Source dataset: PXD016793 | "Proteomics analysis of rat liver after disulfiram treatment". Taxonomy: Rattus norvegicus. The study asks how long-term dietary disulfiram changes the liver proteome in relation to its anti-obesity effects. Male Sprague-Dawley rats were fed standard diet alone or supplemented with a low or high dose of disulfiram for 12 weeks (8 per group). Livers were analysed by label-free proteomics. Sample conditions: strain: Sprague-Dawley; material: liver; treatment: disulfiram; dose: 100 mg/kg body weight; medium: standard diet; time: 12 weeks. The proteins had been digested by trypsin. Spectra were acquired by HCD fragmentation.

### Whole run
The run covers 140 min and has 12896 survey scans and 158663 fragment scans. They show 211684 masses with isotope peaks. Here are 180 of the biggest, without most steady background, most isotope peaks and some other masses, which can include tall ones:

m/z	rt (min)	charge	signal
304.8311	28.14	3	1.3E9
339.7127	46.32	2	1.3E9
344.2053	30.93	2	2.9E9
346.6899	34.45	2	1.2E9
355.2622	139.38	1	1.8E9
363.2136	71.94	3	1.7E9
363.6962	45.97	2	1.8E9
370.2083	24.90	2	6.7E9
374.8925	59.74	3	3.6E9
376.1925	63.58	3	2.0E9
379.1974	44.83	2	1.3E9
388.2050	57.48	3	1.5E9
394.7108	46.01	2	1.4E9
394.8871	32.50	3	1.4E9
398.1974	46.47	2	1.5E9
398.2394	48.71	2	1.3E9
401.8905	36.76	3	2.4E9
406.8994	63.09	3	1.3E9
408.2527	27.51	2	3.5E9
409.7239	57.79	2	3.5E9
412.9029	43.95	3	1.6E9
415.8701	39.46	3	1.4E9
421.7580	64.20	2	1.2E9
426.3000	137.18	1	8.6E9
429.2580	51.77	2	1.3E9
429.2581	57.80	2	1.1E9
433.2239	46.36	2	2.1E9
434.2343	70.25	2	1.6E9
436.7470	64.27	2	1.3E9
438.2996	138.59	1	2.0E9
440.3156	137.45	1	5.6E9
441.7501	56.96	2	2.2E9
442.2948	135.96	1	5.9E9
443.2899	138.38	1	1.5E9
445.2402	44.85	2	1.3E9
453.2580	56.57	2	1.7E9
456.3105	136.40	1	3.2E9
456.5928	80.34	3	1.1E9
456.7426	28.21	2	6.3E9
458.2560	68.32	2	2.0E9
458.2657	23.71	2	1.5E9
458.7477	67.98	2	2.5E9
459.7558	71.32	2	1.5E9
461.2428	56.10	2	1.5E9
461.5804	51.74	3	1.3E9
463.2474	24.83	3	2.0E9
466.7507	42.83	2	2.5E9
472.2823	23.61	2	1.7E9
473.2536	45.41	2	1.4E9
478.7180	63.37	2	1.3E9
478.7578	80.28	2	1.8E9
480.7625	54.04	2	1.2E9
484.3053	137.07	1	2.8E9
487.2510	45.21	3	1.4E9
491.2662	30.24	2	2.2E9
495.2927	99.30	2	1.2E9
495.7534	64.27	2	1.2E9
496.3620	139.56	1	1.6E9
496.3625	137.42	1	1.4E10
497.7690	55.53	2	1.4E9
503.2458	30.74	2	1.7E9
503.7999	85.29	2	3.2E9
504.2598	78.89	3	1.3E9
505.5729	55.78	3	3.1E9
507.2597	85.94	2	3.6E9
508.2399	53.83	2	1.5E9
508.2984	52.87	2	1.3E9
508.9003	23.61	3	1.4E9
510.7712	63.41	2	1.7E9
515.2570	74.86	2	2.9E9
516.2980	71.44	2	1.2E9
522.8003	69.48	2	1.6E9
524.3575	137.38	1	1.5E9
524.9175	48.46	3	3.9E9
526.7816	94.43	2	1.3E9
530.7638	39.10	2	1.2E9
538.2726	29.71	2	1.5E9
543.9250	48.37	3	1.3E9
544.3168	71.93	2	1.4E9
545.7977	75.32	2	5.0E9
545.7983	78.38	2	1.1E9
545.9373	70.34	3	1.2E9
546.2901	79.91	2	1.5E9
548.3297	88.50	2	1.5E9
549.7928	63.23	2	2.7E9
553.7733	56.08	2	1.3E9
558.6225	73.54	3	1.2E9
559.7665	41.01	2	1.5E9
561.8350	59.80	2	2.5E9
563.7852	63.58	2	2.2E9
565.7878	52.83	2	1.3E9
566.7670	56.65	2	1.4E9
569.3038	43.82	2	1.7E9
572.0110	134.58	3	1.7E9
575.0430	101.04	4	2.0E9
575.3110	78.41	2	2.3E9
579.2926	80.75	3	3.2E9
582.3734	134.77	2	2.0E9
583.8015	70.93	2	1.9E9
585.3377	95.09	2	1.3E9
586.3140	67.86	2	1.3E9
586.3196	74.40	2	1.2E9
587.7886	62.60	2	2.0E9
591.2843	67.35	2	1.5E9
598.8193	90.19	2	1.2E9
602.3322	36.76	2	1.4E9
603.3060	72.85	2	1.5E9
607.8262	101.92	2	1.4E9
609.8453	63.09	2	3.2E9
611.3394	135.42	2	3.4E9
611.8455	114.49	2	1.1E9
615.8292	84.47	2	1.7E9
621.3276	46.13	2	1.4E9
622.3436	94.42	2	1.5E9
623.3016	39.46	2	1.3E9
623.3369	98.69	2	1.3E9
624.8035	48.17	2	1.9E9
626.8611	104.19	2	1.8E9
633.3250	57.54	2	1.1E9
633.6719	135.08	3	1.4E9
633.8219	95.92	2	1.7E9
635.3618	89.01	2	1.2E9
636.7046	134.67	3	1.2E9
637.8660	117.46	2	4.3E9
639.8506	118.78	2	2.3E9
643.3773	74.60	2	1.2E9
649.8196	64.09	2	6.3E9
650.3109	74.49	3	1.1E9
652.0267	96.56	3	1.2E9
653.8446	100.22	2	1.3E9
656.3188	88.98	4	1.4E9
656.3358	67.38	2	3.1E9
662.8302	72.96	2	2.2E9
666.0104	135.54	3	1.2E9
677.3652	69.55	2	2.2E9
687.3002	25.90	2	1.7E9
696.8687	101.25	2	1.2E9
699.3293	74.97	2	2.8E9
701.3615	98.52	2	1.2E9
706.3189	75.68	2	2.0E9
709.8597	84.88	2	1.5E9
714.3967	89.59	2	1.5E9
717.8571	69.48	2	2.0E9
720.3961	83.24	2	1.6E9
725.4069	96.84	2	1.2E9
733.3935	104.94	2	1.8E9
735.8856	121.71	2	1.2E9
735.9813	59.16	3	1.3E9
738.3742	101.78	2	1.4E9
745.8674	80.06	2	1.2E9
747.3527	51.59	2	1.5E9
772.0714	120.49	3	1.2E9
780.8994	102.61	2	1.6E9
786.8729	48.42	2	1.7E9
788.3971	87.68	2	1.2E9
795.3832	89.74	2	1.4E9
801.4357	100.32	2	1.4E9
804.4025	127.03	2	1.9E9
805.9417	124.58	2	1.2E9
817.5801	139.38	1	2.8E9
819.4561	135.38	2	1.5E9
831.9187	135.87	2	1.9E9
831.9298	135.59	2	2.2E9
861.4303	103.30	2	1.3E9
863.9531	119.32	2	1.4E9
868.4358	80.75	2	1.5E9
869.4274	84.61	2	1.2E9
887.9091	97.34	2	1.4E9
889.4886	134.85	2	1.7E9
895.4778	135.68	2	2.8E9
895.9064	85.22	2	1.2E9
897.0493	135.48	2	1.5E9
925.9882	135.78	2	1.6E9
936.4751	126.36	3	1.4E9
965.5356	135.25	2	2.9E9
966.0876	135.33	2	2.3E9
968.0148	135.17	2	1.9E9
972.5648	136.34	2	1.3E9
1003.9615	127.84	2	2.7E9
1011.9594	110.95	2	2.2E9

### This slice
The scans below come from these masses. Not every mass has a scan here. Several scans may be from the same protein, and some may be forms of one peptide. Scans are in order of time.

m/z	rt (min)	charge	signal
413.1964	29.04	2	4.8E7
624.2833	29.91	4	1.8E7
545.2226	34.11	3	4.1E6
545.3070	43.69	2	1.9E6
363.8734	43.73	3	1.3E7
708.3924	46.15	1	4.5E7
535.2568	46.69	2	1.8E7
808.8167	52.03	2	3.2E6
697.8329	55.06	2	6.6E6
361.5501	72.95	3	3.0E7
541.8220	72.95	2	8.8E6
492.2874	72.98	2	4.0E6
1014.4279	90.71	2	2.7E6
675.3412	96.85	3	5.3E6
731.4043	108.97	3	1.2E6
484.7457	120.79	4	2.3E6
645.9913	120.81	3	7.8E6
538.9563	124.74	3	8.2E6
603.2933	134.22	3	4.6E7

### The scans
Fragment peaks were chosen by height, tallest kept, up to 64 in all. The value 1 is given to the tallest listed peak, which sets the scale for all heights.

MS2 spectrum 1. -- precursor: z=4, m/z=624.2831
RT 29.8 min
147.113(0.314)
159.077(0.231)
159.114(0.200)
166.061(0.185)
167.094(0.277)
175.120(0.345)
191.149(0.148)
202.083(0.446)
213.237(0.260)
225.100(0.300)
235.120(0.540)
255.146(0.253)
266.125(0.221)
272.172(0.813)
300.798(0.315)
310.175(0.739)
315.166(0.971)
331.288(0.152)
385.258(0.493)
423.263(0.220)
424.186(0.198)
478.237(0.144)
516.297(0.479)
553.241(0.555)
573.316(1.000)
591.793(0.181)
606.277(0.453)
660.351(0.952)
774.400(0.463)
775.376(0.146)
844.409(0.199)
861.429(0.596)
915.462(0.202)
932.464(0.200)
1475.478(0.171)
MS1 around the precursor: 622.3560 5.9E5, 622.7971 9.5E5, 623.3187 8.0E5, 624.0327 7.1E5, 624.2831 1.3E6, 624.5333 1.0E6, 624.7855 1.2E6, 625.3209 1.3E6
Annotation:
y1: 175.120
y2: 272.172
y3: 385.258
y4: 516.297
y5: 573.316
y6: 660.351
y7: 774.400
y8: 861.429
y9: 932.464
b2: 159.077
y2-NH3: 255.146
y8-NH3: 844.409
internal SN: 202.083
internal HS: 225.100
internal PH: 235.120
internal HQ: 266.125
Interpretation: GTPHSHQPQHSDHDASNSGMLPR isolated at M+1
How sure: fairly confident, 90%

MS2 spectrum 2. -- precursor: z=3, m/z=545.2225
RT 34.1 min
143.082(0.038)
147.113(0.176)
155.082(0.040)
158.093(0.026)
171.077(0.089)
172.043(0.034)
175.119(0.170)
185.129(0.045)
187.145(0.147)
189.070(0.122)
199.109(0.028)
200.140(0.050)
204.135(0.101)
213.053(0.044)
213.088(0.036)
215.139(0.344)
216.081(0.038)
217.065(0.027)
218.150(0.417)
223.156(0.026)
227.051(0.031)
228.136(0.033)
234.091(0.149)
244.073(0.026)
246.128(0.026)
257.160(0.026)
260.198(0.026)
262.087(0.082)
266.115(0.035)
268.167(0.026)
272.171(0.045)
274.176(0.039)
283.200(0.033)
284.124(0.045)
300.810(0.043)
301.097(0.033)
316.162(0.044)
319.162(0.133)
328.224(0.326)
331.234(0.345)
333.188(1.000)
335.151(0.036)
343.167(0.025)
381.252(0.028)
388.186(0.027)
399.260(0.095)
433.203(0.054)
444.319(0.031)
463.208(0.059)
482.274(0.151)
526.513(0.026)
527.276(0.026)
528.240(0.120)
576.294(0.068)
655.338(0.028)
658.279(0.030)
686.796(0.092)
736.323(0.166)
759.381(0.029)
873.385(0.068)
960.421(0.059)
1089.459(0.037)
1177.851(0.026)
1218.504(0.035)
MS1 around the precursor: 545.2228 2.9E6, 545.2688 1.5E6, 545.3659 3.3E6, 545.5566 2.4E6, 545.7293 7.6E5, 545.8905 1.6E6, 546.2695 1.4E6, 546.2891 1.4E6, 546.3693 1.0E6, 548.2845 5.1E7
Annotation:
y1: 175.119
y2: 335.151
y3: 463.208
y4: 576.294
y5: 736.323
y6: 873.385
y7: 960.421
y8: 1089.459
y9: 1218.504
y10 2+: 658.279
y11 2+: 686.796
b2: 262.087
y1-NH3: 158.093
b2-H2O: 244.073
b3-H2O: 301.097
a2: 234.091
Interpretation: C[+57.0215]TGPEESHC[+57.0215]LQC[+57.0215]R
How sure: confident, 99%

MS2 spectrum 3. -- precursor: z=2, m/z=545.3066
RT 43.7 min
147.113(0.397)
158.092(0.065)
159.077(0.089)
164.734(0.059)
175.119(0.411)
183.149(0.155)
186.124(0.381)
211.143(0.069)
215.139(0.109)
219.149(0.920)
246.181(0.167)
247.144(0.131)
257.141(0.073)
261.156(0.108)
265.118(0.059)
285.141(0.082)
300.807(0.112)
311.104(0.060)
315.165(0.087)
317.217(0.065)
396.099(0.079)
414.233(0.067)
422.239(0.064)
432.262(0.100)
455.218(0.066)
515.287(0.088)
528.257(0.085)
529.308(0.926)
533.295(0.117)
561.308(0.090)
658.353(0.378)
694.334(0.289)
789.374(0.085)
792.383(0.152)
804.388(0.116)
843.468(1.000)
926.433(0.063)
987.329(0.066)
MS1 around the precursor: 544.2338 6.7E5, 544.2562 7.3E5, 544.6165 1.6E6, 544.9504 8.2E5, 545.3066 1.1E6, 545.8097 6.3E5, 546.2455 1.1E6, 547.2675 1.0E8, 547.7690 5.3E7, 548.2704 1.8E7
Annotation:
y1: 175.119
y5: 529.308
y8: 843.468
y8 2+: 422.239
b2: 247.144
b4: 432.262
b5: 561.308
b6: 658.353
y1-NH3: 158.092
a2: 219.149
internal GK: 186.124
internal GKE: 315.165
internal VGKE: 414.233
Interpretation: FVGKEPSGLR
How sure: confident, 99%

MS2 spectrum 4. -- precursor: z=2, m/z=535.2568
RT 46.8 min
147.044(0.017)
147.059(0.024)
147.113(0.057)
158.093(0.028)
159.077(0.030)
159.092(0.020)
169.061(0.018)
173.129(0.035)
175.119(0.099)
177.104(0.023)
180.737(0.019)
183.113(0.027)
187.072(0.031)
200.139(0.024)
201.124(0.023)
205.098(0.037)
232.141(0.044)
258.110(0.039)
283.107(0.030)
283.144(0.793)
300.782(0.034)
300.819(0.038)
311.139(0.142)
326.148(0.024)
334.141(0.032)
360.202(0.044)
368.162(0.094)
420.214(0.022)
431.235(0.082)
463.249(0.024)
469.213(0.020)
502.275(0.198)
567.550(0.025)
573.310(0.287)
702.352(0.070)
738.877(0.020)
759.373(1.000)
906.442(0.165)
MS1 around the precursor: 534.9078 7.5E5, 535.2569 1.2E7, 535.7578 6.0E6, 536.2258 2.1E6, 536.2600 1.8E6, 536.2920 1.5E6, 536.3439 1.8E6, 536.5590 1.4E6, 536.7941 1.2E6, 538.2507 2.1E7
Annotation:
y1: 175.119
y2: 232.141
y3: 360.202
y4: 431.235
y5: 502.275
y6: 573.310
y7: 702.352
y8: 759.373
y9: 906.442
b2: 311.139
b3: 368.162
y1-NH3: 158.093
a2: 283.144
internal GE-CO: 159.077
internal GE-H2O: 169.061
internal FG-CO: 177.104
internal GE: 187.072
internal FG: 205.098
internal GEA: 258.110
internal FGE: 334.141
Interpretation: YFGEAAAQGR
How sure: confident, 99%

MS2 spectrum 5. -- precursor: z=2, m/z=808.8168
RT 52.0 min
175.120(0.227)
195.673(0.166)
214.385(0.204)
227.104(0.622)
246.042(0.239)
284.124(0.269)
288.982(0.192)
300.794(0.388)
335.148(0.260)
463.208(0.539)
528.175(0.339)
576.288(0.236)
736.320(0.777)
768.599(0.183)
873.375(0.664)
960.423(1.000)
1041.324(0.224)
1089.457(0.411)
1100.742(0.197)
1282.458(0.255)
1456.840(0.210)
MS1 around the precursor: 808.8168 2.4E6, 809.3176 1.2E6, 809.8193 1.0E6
Relative to scan 2, this peptide measures about 17.03 Da lighter. The peaks in common include scan 2's y1, y2, y3, y4, y5, y6, y7 and y8.
Annotation:
y1: 175.120
y2: 335.148
y3: 463.208
y4: 576.288
y5: 736.320
y6: 873.375
y7: 960.423
y8: 1089.457
b5: 528.175
b9: 1041.324
b11: 1282.458
internal PE: 227.104
internal GPE: 284.124
Interpretation: C[+39.9949]TGPEESHC[+57.0215]LQC[+57.0215]R
How sure: leaning, 70%
Next best: something unlisted [doubtful, 30%]

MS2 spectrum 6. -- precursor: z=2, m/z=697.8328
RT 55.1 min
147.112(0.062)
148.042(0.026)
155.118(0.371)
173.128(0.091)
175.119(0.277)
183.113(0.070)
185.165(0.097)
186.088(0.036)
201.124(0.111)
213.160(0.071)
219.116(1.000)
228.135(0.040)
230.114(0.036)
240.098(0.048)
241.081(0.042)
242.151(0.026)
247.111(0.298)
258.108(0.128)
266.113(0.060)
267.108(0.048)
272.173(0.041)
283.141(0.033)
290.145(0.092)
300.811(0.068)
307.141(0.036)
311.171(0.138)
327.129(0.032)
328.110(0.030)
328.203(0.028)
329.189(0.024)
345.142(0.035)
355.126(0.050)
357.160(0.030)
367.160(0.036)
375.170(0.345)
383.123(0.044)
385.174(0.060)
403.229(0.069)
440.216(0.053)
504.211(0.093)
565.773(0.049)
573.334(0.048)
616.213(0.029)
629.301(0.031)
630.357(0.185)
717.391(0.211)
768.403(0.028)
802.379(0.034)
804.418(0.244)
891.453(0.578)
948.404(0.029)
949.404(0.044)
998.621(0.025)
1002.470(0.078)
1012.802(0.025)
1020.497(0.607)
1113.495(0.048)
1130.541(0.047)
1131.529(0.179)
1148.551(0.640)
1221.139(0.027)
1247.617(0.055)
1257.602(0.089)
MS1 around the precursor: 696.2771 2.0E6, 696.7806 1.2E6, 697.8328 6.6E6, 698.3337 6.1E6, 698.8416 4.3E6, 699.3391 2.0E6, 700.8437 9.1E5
Annotation:
y1: 175.119
y2: 290.145
y3: 403.229
y5: 573.334
y6: 630.357
y7: 717.391
y8: 804.418
y9: 891.453
y10: 1020.497
y11: 1148.551
y12: 1247.617
b2: 247.111
b3: 375.170
b4: 504.211
y11-H2O: 1130.541
y11-NH3: 1131.529
y11-H2O 2+: 565.773
b2-CH4SO: 183.113
b3-CH4SO: 311.171
b3-H2O: 357.160
b4-CH4SO: 440.216
a2: 219.116
internal VQ: 228.135
internal QE-CO: 230.114
internal QE-H2O: 240.098
internal QE: 258.108
internal QES-H2O: 327.129
internal QES: 345.142
Interpretation: M[+15.9949]VQESSSGGLLDR
How sure: confident, 99%

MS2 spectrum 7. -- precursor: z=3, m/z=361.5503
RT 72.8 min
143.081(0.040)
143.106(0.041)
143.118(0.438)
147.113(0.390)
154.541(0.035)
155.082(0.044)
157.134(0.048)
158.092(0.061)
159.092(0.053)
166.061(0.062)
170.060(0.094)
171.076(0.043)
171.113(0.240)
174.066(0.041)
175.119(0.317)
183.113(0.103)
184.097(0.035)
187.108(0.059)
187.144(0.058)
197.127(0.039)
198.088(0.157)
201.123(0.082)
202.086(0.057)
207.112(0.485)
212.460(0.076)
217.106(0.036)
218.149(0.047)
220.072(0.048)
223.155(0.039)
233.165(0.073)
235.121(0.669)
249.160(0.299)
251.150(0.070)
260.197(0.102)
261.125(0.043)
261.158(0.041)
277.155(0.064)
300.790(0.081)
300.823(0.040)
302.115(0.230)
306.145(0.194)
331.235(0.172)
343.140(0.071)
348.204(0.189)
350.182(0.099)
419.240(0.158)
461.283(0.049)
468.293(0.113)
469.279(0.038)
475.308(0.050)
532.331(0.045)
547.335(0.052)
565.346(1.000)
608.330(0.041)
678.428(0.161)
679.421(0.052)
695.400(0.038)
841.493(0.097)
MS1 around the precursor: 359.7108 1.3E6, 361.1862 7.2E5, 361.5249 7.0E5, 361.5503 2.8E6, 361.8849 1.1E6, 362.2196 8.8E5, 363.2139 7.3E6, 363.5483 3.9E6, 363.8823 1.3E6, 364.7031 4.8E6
Annotation:
y1: 147.113
y2: 218.149
y3: 331.235
y4: 468.293
y5: 565.346
y6: 678.428
y7: 841.493
b2: 171.113
y2-NH3: 201.123
a2: 143.118
internal AAY: 306.145
internal IPH: 348.204
internal PHLA: 419.240
Interpretation: VAAYIPHLAK
How sure: confident, 99%

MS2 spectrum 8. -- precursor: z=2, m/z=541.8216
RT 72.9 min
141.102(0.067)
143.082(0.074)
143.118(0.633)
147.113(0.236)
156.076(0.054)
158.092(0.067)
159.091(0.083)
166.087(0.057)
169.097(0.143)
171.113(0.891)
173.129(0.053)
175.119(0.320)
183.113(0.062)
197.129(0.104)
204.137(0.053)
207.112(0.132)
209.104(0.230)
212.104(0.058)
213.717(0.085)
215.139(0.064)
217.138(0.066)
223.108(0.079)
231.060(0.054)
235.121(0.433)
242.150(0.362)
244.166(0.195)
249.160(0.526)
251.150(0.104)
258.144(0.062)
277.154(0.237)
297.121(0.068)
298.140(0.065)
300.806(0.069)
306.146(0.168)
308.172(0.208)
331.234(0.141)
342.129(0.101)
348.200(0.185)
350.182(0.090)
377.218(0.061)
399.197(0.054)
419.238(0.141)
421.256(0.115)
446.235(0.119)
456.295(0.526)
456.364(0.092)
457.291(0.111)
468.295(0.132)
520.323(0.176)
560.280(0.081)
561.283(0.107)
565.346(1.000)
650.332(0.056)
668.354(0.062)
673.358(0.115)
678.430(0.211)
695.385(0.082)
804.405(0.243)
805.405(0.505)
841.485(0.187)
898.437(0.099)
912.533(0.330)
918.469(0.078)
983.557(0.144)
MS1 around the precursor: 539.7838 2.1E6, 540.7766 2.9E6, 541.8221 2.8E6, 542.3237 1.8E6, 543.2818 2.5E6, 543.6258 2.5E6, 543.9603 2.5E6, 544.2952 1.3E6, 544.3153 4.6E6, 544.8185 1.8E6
The same neutral mass as scan 7, at another charge and at about the same time. Recurring here: that scan's b2, y1, y3, y4, y5 and y6.
Annotation:
y1: 147.113
y3: 331.234
y4: 468.295
y5: 565.346
y6: 678.430
y8: 912.533
b2: 171.113
b3: 242.150
a2: 143.118
internal AAY: 306.146
internal IPH: 348.200
internal PHLA: 419.238
Interpretation: VAAYIPHLAK
How sure: confident, 99%

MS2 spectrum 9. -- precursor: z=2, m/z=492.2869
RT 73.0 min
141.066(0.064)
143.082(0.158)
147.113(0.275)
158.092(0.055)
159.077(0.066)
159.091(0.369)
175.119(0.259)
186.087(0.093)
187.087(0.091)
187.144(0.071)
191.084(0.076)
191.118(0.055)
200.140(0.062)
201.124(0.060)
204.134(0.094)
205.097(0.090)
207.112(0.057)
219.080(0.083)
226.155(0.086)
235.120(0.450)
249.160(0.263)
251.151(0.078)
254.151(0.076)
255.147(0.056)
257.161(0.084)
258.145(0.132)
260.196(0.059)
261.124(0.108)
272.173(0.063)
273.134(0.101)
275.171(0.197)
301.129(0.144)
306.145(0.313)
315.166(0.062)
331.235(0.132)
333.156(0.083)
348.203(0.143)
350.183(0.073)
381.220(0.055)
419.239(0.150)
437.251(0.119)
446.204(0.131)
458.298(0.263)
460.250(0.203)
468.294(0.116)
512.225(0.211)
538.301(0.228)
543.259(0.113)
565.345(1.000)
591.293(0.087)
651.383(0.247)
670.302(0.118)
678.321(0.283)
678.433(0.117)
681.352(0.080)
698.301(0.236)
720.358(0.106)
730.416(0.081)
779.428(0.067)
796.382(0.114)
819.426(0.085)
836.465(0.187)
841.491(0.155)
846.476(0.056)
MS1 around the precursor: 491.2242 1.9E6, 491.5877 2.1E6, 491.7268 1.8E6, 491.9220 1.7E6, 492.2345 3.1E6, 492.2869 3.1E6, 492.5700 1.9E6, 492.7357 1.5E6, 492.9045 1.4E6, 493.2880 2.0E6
Against scan 8, the neutral mass is about 99.07 Da lighter. The two peak together, so the shorter may have broken off the longer in the ion source. Recurring here: that scan's y1, y3, y4, y5 and y6. Moved by the same mass: scan 8's b3 to 143.082 (b2 here).
Annotation:
y1: 147.113
y3: 331.235
y4: 468.294
y5: 565.345
y6: 678.433
y7: 841.491
b2: 143.082
b3: 306.145
b8 2+: 419.239
y2-H2O: 200.140
y2-NH3: 201.124
internal IPH: 348.203
Interpretation: AAYIPHLAK
How sure: confident, 99%

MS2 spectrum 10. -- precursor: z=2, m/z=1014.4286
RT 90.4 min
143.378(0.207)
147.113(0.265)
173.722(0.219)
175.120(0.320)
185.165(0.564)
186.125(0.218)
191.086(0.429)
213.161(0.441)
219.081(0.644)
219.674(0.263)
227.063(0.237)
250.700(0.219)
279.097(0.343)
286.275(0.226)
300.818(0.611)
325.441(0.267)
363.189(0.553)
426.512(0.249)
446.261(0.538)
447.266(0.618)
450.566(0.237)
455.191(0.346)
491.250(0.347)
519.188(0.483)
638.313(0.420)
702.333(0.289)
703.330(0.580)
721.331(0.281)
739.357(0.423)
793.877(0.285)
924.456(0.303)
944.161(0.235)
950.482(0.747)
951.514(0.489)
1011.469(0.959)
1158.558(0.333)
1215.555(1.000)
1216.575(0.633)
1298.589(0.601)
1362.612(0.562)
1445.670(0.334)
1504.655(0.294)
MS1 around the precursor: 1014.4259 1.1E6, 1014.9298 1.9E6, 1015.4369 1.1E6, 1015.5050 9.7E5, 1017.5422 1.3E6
Annotation:
y1: 147.113
y3: 363.189
y4: 491.250
y5: 638.313
y6: 739.357
y8: 924.456
y9: 1011.469
y10: 1158.558
y11: 1215.555
y12: 1362.612
b2: 219.081
b5: 519.188
y13-CH4SO: 1445.670
b5-CH4SO: 455.191
a2: 191.086
Interpretation: M[+15.9949]AGNEFM[+15.9949]GFSNATFQSEK
How sure: confident, 99%

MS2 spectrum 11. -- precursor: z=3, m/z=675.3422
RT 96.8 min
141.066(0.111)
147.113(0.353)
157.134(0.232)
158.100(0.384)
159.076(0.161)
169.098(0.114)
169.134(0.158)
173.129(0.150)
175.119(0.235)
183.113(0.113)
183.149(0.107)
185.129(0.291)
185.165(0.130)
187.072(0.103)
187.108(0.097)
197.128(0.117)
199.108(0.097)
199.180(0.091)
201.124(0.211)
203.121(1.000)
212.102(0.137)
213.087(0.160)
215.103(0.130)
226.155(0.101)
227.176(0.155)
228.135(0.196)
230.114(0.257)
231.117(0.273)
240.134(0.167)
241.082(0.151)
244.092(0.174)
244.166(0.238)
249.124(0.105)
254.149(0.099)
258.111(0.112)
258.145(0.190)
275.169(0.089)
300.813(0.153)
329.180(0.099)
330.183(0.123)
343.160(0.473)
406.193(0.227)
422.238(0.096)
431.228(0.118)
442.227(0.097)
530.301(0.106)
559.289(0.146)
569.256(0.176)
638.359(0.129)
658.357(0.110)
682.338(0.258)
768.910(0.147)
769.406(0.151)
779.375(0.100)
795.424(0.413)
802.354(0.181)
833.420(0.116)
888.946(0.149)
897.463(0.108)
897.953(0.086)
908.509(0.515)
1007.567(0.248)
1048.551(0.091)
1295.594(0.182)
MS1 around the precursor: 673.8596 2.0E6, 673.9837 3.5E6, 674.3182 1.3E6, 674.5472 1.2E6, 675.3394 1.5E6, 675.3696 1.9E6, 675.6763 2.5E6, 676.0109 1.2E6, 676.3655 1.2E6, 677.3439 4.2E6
Annotation:
y1: 147.113
y2: 275.169
y3: 422.238
y11 2+: 638.359
y14 2+: 768.910
y15 2+: 833.420
y16 2+: 897.463
b2: 231.117
y2-NH3: 258.145
y16-NH3 2+: 888.946
a2: 203.121
internal GGL: 228.135
y14 2+ isotope: 769.406
Interpretation: MVQESSSGGLLDRELFQK
How sure: fairly confident, 90%

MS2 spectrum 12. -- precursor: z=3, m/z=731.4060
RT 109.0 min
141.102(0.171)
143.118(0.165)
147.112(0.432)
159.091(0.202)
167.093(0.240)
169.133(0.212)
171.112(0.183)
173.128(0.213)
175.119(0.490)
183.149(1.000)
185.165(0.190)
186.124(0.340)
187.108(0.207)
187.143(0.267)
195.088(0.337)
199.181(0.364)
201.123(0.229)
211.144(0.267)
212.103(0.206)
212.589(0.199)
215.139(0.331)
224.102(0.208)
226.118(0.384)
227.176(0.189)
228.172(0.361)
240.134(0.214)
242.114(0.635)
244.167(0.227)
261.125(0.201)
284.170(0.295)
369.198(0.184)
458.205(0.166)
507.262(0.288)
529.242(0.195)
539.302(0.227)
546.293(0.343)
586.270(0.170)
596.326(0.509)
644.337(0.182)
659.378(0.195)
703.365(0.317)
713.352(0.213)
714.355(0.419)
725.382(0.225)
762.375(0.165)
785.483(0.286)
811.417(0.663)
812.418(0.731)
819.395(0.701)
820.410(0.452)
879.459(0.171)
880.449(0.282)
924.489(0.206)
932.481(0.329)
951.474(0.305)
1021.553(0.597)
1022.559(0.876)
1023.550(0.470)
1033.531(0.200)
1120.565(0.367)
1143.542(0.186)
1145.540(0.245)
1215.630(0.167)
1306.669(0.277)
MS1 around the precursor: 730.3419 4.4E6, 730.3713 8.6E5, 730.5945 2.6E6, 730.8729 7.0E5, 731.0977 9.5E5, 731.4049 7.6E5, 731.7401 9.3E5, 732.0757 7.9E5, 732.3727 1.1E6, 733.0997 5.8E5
Annotation:
y1: 147.112
y2: 284.170
y4: 546.293
y6: 762.375
y7: 819.395
y8: 932.481
y9: 1033.531
y10: 1120.565
y12: 1306.669
b2: 228.172
b19 2+: 1023.550
b2-NH3: 211.144
internal PLTYAI: 659.378
Interpretation: VKPLTYAISVSTLGTDYVHK
How sure: confident, 99%

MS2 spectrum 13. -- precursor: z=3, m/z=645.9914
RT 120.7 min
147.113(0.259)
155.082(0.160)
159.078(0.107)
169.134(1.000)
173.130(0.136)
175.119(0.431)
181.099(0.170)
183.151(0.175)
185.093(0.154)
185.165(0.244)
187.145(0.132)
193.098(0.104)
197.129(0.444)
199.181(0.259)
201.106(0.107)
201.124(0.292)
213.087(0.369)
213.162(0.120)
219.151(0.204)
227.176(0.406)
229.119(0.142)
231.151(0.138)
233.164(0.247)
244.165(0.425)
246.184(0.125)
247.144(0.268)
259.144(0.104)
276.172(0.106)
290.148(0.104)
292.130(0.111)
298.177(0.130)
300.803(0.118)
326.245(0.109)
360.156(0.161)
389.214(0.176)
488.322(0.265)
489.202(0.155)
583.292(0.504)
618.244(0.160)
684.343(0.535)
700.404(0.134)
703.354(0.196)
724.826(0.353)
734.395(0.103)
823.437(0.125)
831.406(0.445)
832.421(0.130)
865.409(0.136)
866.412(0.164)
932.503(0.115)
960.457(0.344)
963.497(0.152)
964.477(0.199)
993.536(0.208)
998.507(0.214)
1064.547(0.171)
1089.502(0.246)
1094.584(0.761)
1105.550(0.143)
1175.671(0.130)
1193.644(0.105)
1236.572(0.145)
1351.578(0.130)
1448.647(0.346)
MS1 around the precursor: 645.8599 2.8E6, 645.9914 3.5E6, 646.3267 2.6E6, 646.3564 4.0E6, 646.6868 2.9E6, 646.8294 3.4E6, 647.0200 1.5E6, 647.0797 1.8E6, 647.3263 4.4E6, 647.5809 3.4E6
Annotation:
y1: 175.119
y2: 290.148
y3: 389.214
y5: 583.292
y6: 684.343
y7: 831.406
y8: 960.457
y9: 1089.502
y10: 1236.572
y11: 1351.578
y12: 1448.647
y12 2+: 724.826
b2: 276.172
b4: 488.322
b6: 700.404
b9: 1105.550
b2-NH3: 259.144
internal PDF: 360.156
internal PDFE: 489.202
internal PDFEE: 618.244
Interpretation: KFVIPDFEEFTGHVDR
How sure: confident, 99%

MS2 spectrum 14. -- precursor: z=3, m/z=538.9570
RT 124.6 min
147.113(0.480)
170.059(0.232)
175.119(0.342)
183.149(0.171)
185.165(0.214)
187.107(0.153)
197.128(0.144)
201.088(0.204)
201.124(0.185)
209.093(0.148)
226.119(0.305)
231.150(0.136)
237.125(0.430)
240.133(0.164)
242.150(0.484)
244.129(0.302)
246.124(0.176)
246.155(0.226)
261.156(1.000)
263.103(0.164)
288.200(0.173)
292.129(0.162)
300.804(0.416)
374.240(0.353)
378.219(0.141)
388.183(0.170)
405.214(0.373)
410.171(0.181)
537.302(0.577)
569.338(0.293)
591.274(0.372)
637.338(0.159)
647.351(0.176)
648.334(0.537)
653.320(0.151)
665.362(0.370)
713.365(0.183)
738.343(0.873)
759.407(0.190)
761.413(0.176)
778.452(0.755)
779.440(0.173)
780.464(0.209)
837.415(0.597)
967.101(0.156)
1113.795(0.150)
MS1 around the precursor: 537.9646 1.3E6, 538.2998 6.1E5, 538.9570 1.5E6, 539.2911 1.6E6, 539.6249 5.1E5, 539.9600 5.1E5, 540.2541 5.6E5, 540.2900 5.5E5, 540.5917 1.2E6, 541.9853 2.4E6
Annotation:
y1: 147.113
y2: 261.156
y3: 374.240
y4: 537.302
y5: 665.362
y6: 778.452
b2: 201.088
b5: 591.274
b6: 738.343
b7: 837.415
y2-NH3: 244.129
y5-NH3: 648.334
y6-NH3: 761.413
internal LQ: 242.150
internal FD: 263.103
internal QY: 292.129
internal EKF: 405.214
internal FDF: 410.171
Interpretation: AEKFDFVLQYLNK
How sure: confident, 99%

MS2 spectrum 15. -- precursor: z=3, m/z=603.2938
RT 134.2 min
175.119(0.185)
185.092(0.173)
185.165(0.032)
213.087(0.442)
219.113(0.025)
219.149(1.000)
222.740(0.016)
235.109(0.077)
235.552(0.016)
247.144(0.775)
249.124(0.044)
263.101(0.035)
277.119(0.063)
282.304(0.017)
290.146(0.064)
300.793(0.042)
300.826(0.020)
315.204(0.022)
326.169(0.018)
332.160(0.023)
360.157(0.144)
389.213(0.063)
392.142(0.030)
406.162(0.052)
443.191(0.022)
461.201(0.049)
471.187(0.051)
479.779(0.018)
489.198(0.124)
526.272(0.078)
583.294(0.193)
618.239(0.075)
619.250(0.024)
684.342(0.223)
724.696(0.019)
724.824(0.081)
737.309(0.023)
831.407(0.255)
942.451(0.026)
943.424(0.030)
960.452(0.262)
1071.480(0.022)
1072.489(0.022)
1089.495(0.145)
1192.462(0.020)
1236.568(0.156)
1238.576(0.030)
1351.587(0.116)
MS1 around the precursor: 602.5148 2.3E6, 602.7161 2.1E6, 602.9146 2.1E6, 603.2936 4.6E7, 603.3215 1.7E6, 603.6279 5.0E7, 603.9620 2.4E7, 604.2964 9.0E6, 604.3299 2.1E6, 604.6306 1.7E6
Against scan 13, this peptide measures about 128.09 Da lighter. Recurring here: that scan's y5, y6, y7, y8, y9, y10, y11 and y12 2+.
Annotation:
y1: 175.119
y2: 290.146
y3: 389.213
y4: 526.272
y5: 583.294
y6: 684.342
y7: 831.407
y8: 960.452
y9: 1089.495
y10: 1236.568
y11: 1351.587
y12 2+: 724.824
b2: 247.144
y8-NH3: 943.424
y9-H2O: 1071.480
a2: 219.149
internal PD-CO: 185.092
internal PD: 213.087
internal DF-CO: 235.109
internal FT: 249.124
internal DF: 263.101
internal FE: 277.119
internal IPD: 326.169
internal PDF: 360.157
internal DFE: 392.142
internal FEE: 406.162
internal PDFE: 489.198
internal PDFEE: 618.239
y9-H2O isotope: 1072.489
Interpretation: FVIPDFEEFTGHVDR
How sure: confident, 99%

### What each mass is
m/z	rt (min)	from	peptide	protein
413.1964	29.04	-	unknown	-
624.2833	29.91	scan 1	GTPHSHQPQHSDHDASNSGMLPR isolated at M+1	Gls2
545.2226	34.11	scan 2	C[+57.0215]TGPEESHC[+57.0215]LQC[+57.0215]R	Creld1
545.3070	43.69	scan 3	FVGKEPSGLR	Gls2
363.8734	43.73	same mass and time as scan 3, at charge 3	FVGKEPSGLR	Gls2
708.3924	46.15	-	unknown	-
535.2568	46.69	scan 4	YFGEAAAQGR	Gls2
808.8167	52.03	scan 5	C[+39.9949]TGPEESHC[+57.0215]LQC[+57.0215]R (uncertain)	Creld1, if the peptide is right
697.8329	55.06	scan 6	M[+15.9949]VQESSSGGLLDR	Gls2
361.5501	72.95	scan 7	VAAYIPHLAK	Gls2
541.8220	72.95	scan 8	VAAYIPHLAK	Gls2
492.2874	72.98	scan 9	AAYIPHLAK	Gls2
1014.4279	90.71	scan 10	M[+15.9949]AGNEFM[+15.9949]GFSNATFQSEK	Gls2
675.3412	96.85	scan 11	MVQESSSGGLLDRELFQK	Gls2
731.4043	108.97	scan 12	VKPLTYAISVSTLGTDYVHK	Gls2
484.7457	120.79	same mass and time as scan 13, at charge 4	KFVIPDFEEFTGHVDR	Gls2
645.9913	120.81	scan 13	KFVIPDFEEFTGHVDR	Gls2
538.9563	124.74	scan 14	AEKFDFVLQYLNK	Gls2
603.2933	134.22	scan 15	FVIPDFEEFTGHVDR	Gls2

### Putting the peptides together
- Scans 1, 3, 4, 6, 7, 8, 9, 10, 11, 12, 13, 14 and 15: 12 peptides of Glutaminase liver isoform, mitochondrial (Gls2, P28492). These scans cover residues 39-71, 118-135, 151-166, 179-188, 221-250 and 285-315 of its 602 residues.